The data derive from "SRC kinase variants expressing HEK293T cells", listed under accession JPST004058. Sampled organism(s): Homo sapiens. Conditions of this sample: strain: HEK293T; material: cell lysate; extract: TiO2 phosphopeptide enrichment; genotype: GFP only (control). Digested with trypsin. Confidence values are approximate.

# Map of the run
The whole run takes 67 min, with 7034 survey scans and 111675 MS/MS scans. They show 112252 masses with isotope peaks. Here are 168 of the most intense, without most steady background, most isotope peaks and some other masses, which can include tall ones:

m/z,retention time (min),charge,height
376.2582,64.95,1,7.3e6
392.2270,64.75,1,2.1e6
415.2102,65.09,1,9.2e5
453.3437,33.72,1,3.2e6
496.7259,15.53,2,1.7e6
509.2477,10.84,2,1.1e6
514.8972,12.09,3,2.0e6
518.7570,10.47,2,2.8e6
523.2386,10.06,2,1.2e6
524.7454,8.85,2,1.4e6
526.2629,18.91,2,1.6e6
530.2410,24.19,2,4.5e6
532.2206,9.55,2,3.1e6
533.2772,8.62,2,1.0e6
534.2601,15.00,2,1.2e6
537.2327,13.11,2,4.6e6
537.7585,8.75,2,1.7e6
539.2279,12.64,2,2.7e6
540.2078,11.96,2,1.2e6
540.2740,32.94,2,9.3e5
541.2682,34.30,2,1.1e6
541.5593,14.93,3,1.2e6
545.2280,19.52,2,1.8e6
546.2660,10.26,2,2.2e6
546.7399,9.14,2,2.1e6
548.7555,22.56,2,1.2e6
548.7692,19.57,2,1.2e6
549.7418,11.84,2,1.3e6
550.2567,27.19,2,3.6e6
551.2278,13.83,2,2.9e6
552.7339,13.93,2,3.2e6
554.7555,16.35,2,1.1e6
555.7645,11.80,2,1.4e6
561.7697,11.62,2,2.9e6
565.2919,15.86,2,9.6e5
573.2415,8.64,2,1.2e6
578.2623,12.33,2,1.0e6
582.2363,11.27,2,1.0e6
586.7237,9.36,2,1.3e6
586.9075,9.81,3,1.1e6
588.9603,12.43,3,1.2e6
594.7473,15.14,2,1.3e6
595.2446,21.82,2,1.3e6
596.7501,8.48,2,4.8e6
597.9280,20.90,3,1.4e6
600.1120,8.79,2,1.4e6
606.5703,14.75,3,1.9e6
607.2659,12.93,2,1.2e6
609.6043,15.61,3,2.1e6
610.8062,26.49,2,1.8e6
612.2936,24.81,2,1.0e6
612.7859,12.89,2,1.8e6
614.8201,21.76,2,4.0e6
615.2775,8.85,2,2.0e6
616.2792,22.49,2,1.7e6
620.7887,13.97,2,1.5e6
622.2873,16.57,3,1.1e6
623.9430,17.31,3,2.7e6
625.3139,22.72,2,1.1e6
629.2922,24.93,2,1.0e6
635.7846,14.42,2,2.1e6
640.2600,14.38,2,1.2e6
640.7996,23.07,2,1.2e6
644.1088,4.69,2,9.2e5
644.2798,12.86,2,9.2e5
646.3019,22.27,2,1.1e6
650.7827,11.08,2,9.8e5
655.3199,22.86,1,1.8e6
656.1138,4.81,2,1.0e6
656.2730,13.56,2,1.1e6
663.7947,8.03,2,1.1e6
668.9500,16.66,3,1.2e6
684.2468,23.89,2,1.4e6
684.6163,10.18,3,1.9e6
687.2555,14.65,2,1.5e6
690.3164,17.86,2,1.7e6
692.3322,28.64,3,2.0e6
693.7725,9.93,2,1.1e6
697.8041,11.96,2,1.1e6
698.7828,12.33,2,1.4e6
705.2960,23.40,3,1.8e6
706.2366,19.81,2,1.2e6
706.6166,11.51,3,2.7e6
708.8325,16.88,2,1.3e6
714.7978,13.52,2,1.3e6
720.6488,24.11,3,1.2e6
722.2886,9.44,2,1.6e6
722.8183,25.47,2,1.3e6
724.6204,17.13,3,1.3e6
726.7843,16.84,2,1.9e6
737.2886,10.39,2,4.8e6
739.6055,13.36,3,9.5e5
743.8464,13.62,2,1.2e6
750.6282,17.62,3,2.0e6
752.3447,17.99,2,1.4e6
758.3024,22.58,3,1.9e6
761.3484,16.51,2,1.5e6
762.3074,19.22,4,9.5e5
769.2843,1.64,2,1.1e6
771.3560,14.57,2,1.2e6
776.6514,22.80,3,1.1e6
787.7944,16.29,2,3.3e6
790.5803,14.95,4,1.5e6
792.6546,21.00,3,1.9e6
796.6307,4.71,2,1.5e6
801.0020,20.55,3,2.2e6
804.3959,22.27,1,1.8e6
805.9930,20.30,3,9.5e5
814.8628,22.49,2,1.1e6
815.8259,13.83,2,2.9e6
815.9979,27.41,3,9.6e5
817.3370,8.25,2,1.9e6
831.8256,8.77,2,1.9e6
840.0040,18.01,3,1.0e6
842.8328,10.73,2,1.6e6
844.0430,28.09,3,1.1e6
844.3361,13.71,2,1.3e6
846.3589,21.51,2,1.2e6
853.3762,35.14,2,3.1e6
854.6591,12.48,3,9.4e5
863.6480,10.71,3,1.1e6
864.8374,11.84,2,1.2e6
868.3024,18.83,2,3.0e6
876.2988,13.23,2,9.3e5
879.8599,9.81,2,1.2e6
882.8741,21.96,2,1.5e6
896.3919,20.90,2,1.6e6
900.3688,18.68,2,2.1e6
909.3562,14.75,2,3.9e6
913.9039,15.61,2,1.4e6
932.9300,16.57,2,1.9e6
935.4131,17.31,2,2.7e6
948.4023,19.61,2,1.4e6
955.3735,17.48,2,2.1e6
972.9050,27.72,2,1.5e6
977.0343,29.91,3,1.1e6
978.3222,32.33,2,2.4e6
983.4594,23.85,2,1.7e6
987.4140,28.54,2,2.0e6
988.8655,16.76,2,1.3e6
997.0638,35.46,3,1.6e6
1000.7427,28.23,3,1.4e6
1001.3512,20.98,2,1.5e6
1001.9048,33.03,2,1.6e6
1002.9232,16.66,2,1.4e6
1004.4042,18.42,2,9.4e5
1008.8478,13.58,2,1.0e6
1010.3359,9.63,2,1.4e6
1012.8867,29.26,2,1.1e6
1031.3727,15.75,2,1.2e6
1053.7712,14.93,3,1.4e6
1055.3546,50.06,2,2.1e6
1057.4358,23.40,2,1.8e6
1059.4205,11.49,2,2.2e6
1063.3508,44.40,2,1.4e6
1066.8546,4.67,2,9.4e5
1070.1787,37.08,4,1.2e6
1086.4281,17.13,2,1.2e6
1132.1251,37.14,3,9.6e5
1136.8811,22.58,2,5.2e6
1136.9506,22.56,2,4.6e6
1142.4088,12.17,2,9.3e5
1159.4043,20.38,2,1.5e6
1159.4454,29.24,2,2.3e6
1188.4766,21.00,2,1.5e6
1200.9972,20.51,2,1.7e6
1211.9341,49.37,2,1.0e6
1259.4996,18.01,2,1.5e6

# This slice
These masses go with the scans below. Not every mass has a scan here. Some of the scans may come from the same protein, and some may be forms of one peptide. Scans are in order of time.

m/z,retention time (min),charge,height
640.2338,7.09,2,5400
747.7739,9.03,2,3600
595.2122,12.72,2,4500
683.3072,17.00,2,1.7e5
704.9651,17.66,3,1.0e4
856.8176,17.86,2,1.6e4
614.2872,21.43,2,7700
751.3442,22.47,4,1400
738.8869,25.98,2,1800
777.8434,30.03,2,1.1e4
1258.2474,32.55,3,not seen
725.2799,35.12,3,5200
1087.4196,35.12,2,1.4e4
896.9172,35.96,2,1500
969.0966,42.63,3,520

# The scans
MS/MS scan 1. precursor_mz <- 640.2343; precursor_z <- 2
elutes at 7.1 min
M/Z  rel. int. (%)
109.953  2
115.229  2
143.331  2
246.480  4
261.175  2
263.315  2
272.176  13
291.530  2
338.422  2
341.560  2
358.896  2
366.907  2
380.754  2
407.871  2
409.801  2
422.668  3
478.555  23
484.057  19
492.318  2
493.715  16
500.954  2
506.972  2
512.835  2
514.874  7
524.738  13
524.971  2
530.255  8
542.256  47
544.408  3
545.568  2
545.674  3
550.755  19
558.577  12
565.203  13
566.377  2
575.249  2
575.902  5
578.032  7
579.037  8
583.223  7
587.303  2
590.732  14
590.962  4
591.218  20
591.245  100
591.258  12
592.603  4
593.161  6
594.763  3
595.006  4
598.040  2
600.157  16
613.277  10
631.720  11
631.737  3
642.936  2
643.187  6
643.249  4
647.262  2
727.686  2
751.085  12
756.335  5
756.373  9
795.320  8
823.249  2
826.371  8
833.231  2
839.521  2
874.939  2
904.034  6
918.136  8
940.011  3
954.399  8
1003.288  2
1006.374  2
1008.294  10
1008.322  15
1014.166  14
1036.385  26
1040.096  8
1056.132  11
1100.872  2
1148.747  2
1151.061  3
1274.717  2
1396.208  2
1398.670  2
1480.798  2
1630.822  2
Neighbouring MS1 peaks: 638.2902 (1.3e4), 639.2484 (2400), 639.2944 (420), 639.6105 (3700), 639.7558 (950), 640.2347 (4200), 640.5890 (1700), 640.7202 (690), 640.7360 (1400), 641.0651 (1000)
Proposed peptide: KEAS(ph)S(ph)SEEPR [more likely than not]; else KEAS(ph)SS(ph)EEPR [less likely]; else KEASS(ph)S(ph)EEPR [less likely]
Protein: NK-tumor recognition protein (NKTR, P30414), if the peptide is right
Fragment matches for the first candidate:
272.176: y2
530.255: y4
1008.294: b8
565.203: b5-H3PO4
591.245: precursor-H3PO4 2+
631.720: precursor-NH3 2+

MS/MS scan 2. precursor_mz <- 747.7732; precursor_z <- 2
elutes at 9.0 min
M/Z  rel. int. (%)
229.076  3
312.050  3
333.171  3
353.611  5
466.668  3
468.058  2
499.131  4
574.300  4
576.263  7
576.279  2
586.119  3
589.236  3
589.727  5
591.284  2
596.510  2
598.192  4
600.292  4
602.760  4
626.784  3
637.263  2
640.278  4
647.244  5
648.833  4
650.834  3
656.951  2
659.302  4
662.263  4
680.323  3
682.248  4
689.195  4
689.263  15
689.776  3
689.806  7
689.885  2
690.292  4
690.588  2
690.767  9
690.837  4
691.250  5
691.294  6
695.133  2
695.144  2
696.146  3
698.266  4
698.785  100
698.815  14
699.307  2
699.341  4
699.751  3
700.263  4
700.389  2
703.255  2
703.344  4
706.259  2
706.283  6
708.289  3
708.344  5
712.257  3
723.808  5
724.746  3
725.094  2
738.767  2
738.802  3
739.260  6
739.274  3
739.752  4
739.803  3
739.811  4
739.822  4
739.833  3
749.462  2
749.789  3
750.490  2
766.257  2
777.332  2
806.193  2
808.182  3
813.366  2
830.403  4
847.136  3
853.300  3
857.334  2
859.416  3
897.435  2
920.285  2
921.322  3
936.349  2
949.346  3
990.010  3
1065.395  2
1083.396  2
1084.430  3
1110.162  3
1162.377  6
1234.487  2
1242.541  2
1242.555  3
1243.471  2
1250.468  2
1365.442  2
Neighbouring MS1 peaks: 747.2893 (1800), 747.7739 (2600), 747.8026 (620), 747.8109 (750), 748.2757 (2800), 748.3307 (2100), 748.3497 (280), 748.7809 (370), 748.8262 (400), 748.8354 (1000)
Proposed peptide: DSDRYS(ph)DNEEGK [more likely than not]
Protein: Lamina-associated polypeptide 2, isoform alpha (TMPO, P42166), if the peptide is right
Fragment matches:
576.263: y5
691.294: y6
589.236: y9 2+
637.263: b5
1162.377: b9
706.283: b6-H3PO4
1250.468: b11-H3PO4
698.785: precursor-H3PO4 2+
738.767: precursor-H2O 2+
739.260: precursor-NH3 2+
739.274: precursor-H2O 2+ isotope

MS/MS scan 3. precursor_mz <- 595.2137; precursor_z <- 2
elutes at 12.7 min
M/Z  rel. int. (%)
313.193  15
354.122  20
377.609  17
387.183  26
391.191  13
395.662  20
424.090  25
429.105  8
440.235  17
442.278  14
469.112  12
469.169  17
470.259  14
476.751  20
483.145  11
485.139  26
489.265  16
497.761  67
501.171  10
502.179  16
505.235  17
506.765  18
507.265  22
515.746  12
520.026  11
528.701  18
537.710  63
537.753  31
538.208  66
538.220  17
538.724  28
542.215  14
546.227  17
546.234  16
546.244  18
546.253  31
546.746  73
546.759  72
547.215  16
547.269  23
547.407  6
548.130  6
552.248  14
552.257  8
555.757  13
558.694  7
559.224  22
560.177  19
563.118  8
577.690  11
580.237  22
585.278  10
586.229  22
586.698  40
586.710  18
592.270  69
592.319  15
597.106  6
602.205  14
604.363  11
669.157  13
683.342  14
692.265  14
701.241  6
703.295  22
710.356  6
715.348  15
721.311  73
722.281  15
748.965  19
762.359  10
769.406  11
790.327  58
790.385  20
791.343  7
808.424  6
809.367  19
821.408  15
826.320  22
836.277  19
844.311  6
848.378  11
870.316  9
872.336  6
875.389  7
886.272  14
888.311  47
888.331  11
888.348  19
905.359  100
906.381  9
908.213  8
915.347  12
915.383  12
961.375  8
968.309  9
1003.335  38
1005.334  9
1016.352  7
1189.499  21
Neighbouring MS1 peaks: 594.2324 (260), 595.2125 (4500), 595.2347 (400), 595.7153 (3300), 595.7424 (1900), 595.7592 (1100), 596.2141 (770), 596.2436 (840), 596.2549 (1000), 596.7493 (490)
Proposed peptide: WDS(ph)ESNSER [almost certain]
Protein: NK-tumor recognition protein (NKTR, P30414)
Fragment matches:
391.191: y3
505.235: y4
592.270: y5
721.311: y6
888.311: y7
1003.335: y8
502.179: y8 2+
469.112: b3
886.272: b7
703.295: y6-H2O
790.327: y7-H3PO4
395.662: y7-H3PO4 2+
905.359: y8-H3PO4
701.241: b6-H3PO4
546.227: precursor-H3PO4 2+
586.698: precursor-NH3 2+

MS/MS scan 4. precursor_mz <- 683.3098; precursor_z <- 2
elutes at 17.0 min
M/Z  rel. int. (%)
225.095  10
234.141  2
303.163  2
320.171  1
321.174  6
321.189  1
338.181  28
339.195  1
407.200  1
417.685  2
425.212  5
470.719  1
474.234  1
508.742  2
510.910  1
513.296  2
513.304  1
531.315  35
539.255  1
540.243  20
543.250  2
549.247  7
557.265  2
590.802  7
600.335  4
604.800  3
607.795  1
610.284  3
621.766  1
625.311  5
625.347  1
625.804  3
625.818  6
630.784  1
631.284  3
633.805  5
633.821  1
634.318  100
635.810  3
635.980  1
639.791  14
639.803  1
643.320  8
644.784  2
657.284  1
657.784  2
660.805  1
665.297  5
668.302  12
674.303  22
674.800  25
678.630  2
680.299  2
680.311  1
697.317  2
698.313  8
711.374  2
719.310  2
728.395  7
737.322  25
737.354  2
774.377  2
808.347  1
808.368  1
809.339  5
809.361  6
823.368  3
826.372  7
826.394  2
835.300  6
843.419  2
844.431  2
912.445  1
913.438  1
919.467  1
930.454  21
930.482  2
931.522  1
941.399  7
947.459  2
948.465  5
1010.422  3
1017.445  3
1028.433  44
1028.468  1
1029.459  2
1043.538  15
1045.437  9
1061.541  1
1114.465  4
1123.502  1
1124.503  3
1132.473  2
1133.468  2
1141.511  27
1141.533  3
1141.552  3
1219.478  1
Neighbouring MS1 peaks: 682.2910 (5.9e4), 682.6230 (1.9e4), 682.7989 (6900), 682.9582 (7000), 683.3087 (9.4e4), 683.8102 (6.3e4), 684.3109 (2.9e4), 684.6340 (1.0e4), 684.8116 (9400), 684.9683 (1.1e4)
Proposed peptide: SHISDQS(ph)PLSSK [almost certain]
Protein: Lamina-associated polypeptide 2, isoform alpha (TMPO, P42166)
Fragment matches:
234.141: y2
321.174: y3
531.315: y5
698.313: y6
826.372: y7
941.399: y8
1028.433: y9
1141.511: y10
639.791: y11 2+
225.095: b2
338.181: b3
425.212: b4
540.243: b5
668.302: b6
835.300: b7
1045.437: b9
1132.473: b10
303.163: y3-H2O
513.304: y5-H2O
600.335: y6-H3PO4
680.299: y6-H2O
728.395: y7-H3PO4
808.368: y7-H2O
809.339: y7-NH3
843.419: y8-H3PO4
930.454: y9-H3PO4
1010.422: y9-H2O
1043.538: y10-H3PO4
1123.502: y10-H2O
1124.503: y10-NH3
590.802: y11-H3PO4 2+
630.784: y11-H2O 2+
631.284: y11-NH3 2+
320.171: b3-H2O
407.200: b4-H2O
737.322: b7-H3PO4
417.685: b8-H3PO4 2+
947.459: b9-H3PO4
474.234: b9-H3PO4 2+
1114.465: b10-H2O
1017.445: a9
634.318: precursor-H3PO4 2+
674.303: precursor-H2O 2+
674.800: precursor-NH3 2+
1133.468: b10 isotope

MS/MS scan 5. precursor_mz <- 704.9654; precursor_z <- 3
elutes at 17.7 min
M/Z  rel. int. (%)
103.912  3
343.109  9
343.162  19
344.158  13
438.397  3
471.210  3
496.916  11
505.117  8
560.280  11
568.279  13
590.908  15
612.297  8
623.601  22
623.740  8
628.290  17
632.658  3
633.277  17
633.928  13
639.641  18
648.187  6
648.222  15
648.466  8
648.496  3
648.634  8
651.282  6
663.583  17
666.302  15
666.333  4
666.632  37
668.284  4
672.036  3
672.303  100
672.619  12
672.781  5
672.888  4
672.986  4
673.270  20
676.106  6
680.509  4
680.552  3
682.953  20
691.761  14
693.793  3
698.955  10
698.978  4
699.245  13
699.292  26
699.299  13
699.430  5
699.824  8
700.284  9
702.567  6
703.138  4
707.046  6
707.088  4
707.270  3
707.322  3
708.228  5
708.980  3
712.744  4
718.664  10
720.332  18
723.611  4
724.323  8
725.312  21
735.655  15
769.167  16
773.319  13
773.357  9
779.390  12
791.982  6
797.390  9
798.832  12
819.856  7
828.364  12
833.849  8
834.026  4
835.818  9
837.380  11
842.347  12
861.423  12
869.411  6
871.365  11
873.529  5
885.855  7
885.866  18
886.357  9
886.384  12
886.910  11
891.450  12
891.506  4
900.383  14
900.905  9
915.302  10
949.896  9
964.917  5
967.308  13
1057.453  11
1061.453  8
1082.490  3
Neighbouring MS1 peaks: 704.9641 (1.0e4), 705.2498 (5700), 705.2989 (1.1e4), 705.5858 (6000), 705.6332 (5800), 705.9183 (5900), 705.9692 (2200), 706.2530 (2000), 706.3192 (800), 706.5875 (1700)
Proposed peptide: DVQSSLTHSSRDS(ph)YRS(ph)K [about even]; else DVQSSLTHSSRDS(ph)Y(ph)RSK [less likely]; else DVQSSLTHSSRDSY(ph)RS(ph)K [less likely]; else DVQSSLTHSS(ph)RDSYRS(ph)K [less likely]
Protein: NK-tumor recognition protein (NKTR, P30414)
Fragment matches for the first candidate:
633.277: y4
915.302: y6
691.761: y10 2+
798.832: y12 2+
842.347: y13 2+
885.866: y14 2+
949.896: y15 2+
343.162: b3
900.383: b15 2+
900.905: y15-H3PO4 2+
612.297: b6-H2O
773.357: b14-H3PO4 2+
672.303: precursor-H3PO4 3+
698.955: precursor-H2O 3+
699.292: precursor-NH3 3+

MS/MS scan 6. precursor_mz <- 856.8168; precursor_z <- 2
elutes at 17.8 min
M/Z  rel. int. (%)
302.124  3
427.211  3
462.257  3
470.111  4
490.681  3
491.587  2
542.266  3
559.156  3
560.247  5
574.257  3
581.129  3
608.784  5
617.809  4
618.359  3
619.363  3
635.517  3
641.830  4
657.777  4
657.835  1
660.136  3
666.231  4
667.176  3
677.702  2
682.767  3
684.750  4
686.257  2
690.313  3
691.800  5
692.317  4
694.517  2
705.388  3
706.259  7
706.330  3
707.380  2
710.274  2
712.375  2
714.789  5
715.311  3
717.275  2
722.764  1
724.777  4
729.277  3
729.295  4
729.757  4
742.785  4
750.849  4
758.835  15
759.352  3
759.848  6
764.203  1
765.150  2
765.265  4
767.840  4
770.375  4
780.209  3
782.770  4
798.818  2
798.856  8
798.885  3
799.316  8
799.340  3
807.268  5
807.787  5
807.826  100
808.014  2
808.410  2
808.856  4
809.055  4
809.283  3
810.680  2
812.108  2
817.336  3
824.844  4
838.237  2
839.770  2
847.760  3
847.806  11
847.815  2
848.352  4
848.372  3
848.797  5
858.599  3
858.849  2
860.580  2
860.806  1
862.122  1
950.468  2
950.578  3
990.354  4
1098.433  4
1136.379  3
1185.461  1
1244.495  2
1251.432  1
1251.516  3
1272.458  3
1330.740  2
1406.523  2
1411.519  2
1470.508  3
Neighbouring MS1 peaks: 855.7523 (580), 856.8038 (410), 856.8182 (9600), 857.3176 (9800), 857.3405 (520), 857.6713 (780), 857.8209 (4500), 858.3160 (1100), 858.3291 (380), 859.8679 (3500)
Proposed peptide: WDS(ph)ES(ph)NSERDVTK [about even]; else WDS(ph)ESNS(ph)ERDVTK [less likely]
Protein: NK-tumor recognition protein (NKTR, P30414)
Fragment matches for the first candidate:
462.257: y4
618.359: y5
1244.495: y10
1411.519: y11
706.259: y11 2+
765.150: b5
1098.433: y9-NH3
714.789: y12-H3PO4 2+
667.176: b5-H3PO4
807.826: precursor-H3PO4 2+
847.806: precursor-H2O 2+

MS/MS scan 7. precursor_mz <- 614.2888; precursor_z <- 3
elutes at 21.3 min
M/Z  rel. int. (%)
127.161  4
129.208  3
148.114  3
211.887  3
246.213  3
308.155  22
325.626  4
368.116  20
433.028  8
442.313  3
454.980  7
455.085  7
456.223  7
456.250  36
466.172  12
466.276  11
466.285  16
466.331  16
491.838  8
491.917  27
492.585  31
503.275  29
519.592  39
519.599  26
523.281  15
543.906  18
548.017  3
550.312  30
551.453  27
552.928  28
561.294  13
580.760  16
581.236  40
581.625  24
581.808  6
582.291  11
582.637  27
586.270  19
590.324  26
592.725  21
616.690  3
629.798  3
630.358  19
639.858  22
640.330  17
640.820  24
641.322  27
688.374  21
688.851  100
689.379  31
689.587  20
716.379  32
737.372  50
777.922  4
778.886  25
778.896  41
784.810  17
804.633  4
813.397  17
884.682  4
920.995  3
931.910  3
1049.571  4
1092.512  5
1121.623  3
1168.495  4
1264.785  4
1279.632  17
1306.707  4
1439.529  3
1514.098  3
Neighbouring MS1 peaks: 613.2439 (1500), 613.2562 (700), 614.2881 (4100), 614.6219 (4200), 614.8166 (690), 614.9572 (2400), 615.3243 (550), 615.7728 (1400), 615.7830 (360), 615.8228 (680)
Proposed peptide: SVT(ph)PPPPPRGQT(ph)PPPR [more likely than not]; else S(ph)VTPPPPPRGQT(ph)PPPR [less likely]
Protein: Serine/threonine-protein kinase LATS1 (LATS1, O95835)
Fragment matches for the first candidate:
466.276: y4
1279.632: y11
640.330: y11 2+
688.851: y12 2+
737.372: y13 2+
491.917: y13 3+
368.116: b3
639.858: y12-H3PO4 2+
688.374: y13-H3PO4 2+
778.886: y14-H3PO4 2+
561.294: b6-H3PO4
456.250: b9-H3PO4 2+
581.625: precursor-H3PO4 3+

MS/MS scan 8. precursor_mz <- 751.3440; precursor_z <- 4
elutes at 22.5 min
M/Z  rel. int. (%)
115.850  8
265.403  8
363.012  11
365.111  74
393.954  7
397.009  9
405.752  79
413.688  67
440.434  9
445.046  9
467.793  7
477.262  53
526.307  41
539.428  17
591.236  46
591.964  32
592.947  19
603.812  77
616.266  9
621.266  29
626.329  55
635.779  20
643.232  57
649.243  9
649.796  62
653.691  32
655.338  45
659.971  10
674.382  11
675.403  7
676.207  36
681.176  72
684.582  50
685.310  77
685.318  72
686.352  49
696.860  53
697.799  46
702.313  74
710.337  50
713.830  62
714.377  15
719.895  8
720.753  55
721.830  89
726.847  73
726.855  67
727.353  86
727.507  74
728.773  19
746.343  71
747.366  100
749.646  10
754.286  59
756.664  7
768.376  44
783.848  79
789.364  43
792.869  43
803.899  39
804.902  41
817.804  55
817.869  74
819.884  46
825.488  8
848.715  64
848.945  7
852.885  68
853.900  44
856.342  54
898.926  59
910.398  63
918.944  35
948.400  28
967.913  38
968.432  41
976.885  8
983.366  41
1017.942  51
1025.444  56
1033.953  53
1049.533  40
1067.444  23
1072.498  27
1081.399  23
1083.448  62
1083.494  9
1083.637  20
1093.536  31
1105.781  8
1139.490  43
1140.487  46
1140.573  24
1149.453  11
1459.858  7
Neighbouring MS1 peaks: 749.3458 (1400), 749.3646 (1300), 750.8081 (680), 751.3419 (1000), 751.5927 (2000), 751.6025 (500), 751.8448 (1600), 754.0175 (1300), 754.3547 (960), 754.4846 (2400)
Proposed peptide: RKPEDVLDDDDAGSAPLKS(ph)SGQHQNDK [about even]; else RKPEDVLDDDDAGSAPLKSS(ph)GQHQNDK [less likely]; else RKPEDVLDDDDAGS(ph)APLKSSGQHQNDK [less likely]
Protein: Basigin (BSG, P35613)
Fragment matches for the first candidate:
413.688: y7 2+
852.885: y16 2+
910.398: y17 2+
967.913: y18 2+
1025.444: y19 2+
1139.490: y21 2+
626.329: b5
477.262: b8 2+
649.796: b11 2+
685.318: b12 2+
713.830: b13 2+
792.869: b15 2+
768.376: y15-H3PO4 2+
803.899: y16-H3PO4 2+
918.944: y18-H3PO4 2+
1033.953: y20-H3PO4 2+
783.848: b15-H2O 2+
726.847: precursor-H3PO4 4+

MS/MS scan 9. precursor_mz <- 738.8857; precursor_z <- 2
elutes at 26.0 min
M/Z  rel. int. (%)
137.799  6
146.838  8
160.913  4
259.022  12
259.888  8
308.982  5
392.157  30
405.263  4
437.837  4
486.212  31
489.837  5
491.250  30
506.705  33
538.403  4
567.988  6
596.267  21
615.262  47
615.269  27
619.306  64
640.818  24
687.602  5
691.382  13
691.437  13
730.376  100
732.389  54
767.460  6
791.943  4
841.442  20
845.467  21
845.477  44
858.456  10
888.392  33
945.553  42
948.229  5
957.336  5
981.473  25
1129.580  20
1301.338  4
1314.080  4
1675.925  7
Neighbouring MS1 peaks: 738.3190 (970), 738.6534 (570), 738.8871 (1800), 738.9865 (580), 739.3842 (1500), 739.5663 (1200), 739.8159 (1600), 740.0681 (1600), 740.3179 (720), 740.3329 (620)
Proposed peptide: QESTSVLLQQSEK [more likely than not]
Protein: Desmoglein-2 (DSG2, Q14126), if the peptide is right
Fragment matches:
491.250: y4
619.306: y5
732.389: y6
845.477: y7
858.456: b8
615.262: b6-NH3
841.442: b8-NH3
730.376: precursor-NH3 2+

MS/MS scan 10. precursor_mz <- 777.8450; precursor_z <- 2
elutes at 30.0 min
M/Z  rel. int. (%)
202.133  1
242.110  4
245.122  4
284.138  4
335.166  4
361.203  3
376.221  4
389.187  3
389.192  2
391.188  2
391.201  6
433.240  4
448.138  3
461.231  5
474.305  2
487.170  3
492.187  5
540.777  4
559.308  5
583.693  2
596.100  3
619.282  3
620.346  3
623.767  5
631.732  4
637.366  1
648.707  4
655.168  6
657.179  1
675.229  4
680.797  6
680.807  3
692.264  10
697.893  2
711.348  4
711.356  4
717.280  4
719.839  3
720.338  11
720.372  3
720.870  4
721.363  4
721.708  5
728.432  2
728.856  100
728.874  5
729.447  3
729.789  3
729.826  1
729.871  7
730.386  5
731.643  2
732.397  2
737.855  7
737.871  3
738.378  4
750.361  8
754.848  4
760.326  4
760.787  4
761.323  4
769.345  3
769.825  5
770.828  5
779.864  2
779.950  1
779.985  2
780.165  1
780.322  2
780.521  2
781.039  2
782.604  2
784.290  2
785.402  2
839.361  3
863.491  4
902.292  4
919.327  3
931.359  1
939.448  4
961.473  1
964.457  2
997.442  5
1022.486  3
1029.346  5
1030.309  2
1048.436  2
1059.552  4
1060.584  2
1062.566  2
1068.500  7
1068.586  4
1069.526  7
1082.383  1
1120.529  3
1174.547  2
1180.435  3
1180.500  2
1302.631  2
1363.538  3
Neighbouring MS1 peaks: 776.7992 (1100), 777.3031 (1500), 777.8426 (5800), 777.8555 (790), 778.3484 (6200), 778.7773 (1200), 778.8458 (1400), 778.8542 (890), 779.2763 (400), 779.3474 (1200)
Proposed peptide: RYS(ph)GNMEYVISR [more likely than not]; else RY(ph)SGNMEYVISR [less likely]
Protein: Serine/threonine-protein kinase LATS1 (LATS1, O95835)
Fragment matches for the first candidate:
474.305: y4
637.366: y5
1068.500: y9
487.170: b3
1180.435: b9
245.122: y2-NH3
620.346: y5-NH3
389.192: b3-H3PO4
1363.538: b11-NH3
728.856: precursor-H3PO4 2+
376.221: internal YVI

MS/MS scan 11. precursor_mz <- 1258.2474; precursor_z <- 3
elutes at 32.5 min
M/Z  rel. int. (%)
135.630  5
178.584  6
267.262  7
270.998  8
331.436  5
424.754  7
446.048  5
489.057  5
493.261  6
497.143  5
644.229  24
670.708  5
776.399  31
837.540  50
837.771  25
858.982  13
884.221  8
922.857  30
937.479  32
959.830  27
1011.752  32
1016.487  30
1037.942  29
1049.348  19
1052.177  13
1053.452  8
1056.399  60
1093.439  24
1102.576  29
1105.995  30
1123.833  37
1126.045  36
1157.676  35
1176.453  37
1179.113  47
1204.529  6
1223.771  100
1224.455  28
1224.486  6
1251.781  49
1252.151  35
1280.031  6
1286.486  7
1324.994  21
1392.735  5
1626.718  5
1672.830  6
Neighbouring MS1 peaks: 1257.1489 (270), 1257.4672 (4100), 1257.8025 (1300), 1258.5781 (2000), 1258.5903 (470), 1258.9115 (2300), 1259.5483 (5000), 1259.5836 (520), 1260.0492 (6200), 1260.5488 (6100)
Proposed peptide: no peptide assigned

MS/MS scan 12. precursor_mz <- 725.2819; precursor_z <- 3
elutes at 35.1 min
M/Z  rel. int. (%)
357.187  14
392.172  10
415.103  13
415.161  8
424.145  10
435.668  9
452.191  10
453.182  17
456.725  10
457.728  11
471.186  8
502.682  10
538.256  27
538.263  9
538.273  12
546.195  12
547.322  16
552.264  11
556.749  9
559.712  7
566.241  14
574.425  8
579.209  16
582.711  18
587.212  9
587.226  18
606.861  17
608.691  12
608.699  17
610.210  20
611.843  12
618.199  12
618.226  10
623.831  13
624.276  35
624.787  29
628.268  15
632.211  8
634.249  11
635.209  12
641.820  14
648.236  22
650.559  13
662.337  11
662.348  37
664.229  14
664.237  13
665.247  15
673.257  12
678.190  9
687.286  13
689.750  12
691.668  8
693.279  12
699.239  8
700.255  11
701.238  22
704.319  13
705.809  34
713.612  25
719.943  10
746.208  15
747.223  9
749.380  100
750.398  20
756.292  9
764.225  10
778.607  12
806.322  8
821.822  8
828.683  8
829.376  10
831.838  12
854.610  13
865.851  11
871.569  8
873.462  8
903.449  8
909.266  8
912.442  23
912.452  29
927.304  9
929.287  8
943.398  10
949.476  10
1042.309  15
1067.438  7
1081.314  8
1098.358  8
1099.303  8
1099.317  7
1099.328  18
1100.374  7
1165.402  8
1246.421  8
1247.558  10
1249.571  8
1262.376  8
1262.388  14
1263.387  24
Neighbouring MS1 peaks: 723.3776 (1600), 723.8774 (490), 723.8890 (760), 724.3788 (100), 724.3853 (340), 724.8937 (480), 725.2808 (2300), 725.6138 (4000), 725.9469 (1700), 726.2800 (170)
Proposed peptide: S(ph)RS(ph)WSYN(deam)GYYSDLSTAR [highly likely]
Protein: NK-tumor recognition protein (NKTR, P30414)
Fragment matches:
547.322: y5
662.348: y6
749.380: y7
912.442: y8
456.725: y8 2+
538.256: y9 2+
1247.558: y11
624.276: y11 2+
705.809: y12 2+
764.225: b5
1042.309: b7
1099.328: b8
1262.388: b9
579.209: b4-H3PO4
746.208: b5-H2O
909.266: b6-H2O
415.161: b6-H3PO4 2+
1081.314: b8-H2O
582.711: b9-H3PO4 2+
664.237: b10-H3PO4 2+
821.822: b13-H3PO4 2+
471.186: internal GYYS

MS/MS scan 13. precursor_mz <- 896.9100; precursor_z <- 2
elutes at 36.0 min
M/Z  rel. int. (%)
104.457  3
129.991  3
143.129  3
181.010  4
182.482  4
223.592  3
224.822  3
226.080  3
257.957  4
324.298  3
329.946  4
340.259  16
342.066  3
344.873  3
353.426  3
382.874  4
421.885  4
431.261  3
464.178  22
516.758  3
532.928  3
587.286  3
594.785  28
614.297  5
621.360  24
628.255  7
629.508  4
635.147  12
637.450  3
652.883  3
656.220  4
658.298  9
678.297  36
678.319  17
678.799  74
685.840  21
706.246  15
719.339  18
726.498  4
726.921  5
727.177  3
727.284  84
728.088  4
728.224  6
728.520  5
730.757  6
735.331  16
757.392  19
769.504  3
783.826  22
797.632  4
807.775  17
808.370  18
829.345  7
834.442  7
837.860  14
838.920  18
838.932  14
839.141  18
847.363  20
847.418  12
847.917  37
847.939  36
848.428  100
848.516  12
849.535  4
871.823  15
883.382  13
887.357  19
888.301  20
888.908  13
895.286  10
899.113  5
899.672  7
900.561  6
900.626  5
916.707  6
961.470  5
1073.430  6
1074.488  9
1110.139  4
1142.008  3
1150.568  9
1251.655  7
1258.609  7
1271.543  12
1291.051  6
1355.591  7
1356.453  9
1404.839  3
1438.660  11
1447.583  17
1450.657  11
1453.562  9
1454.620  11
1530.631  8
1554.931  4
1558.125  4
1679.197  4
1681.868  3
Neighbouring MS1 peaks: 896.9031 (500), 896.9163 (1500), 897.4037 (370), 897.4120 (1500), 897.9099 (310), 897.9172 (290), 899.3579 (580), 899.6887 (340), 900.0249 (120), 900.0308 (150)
Proposed peptide: ILIPS(ph)DIESSKSS(ph)TR [about even]; else ILIPS(ph)DIESSKS(ph)STR [less likely]; else ILIPS(ph)DIES(ph)SKSSTR [less likely]; else ILIPS(ph)DIESS(ph)KSSTR [less likely]
Protein: NK-tumor recognition protein (NKTR, P30414), if the peptide is right
Fragment matches for the first candidate:
658.298: y5
1074.488: y9
1453.562: y12
727.284: y12 2+
783.826: y13 2+
340.259: b3
719.339: b6
961.470: b8
1355.591: y12-H3PO4
678.297: y12-H3PO4 2+
621.360: b6-H3PO4
847.917: precursor-H3PO4 2+

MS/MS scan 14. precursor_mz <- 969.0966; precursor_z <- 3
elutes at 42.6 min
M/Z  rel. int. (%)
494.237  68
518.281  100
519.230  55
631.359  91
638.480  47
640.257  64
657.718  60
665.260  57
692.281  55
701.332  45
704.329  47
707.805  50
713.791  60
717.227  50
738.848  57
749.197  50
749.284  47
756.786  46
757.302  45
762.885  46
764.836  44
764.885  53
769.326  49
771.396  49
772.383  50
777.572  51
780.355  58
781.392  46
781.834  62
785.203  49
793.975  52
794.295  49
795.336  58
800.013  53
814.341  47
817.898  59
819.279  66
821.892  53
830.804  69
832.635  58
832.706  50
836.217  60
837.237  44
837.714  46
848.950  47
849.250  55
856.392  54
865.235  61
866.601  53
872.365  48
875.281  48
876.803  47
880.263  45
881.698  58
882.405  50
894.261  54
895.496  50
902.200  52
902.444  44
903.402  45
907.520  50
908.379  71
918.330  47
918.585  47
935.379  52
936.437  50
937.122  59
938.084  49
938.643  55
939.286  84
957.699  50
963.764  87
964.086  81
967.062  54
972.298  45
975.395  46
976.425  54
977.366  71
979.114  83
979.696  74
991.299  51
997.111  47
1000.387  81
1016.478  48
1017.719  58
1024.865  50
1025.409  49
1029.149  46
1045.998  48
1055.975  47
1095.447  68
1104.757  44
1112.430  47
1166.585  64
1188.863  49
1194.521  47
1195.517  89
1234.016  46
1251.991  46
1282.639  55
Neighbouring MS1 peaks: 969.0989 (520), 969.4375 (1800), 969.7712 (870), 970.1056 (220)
Proposed peptide: VENKS(ph)NEDVNSSELDEEYLIELEK [more likely than not]
Protein: Tetratricopeptide repeat protein 1 (TTC1, Q99614), if the peptide is right
Fragment matches:
518.281: y4
631.359: y5
907.520: y7
1095.447: b9
692.281: b12 2+
935.379: b16 2+
1194.521: b20 2+
640.257: b11-NH3 2+
707.805: b13-H3PO4 2+
936.437: precursor-H3PO4 3+

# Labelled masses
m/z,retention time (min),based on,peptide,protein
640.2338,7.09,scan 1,KEAS(ph)S(ph)SEEPR (uncertain),"NKTR, if the peptide is right"
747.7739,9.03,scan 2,DSDRYS(ph)DNEEGK (uncertain),"TMPO, if the peptide is right"
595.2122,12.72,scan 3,WDS(ph)ESNSER,NKTR
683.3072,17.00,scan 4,SHISDQS(ph)PLSSK,TMPO
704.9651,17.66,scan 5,DVQSSLTHSSRDS(ph)YRS(ph)K (site uncertain),NKTR
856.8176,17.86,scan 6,WDS(ph)ES(ph)NSERDVTK (site uncertain),NKTR
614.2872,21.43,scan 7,SVT(ph)PPPPPRGQT(ph)PPPR (site uncertain),LATS1
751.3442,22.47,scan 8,RKPEDVLDDDDAGSAPLKS(ph)SGQHQNDK (site uncertain),BSG
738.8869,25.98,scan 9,QESTSVLLQQSEK (uncertain),"DSG2, if the peptide is right"
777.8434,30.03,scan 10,RYS(ph)GNMEYVISR (site uncertain),LATS1
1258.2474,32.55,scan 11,no label,-
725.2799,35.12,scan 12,S(ph)RS(ph)WSYN(deam)GYYSDLSTAR,NKTR
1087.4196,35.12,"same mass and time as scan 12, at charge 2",S(ph)RS(ph)WSYN(deam)GYYSDLSTAR,NKTR
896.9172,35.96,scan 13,ILIPS(ph)DIESSKSS(ph)TR (only a guess),"NKTR, if the peptide is right"
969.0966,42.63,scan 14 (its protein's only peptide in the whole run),VENKS(ph)NEDVNSSELDEEYLIELEK (uncertain),"TTC1, if the peptide is right (rests on one peptide)"

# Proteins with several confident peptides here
- Scans 3, 5, 6 and 12: 4 peptides of NK-tumor recognition protein (NKTR, P30414). These scans cover residues 406-422, 506-522 and 885-897 of its 1462 residues. Scans 1 and 13 may belong here too.
- Scans 7 and 10: 2 peptides of Serine/threonine-protein kinase LATS1 (LATS1, O95835). These scans cover residues 244-259 and 276-287 of its 1130 residues.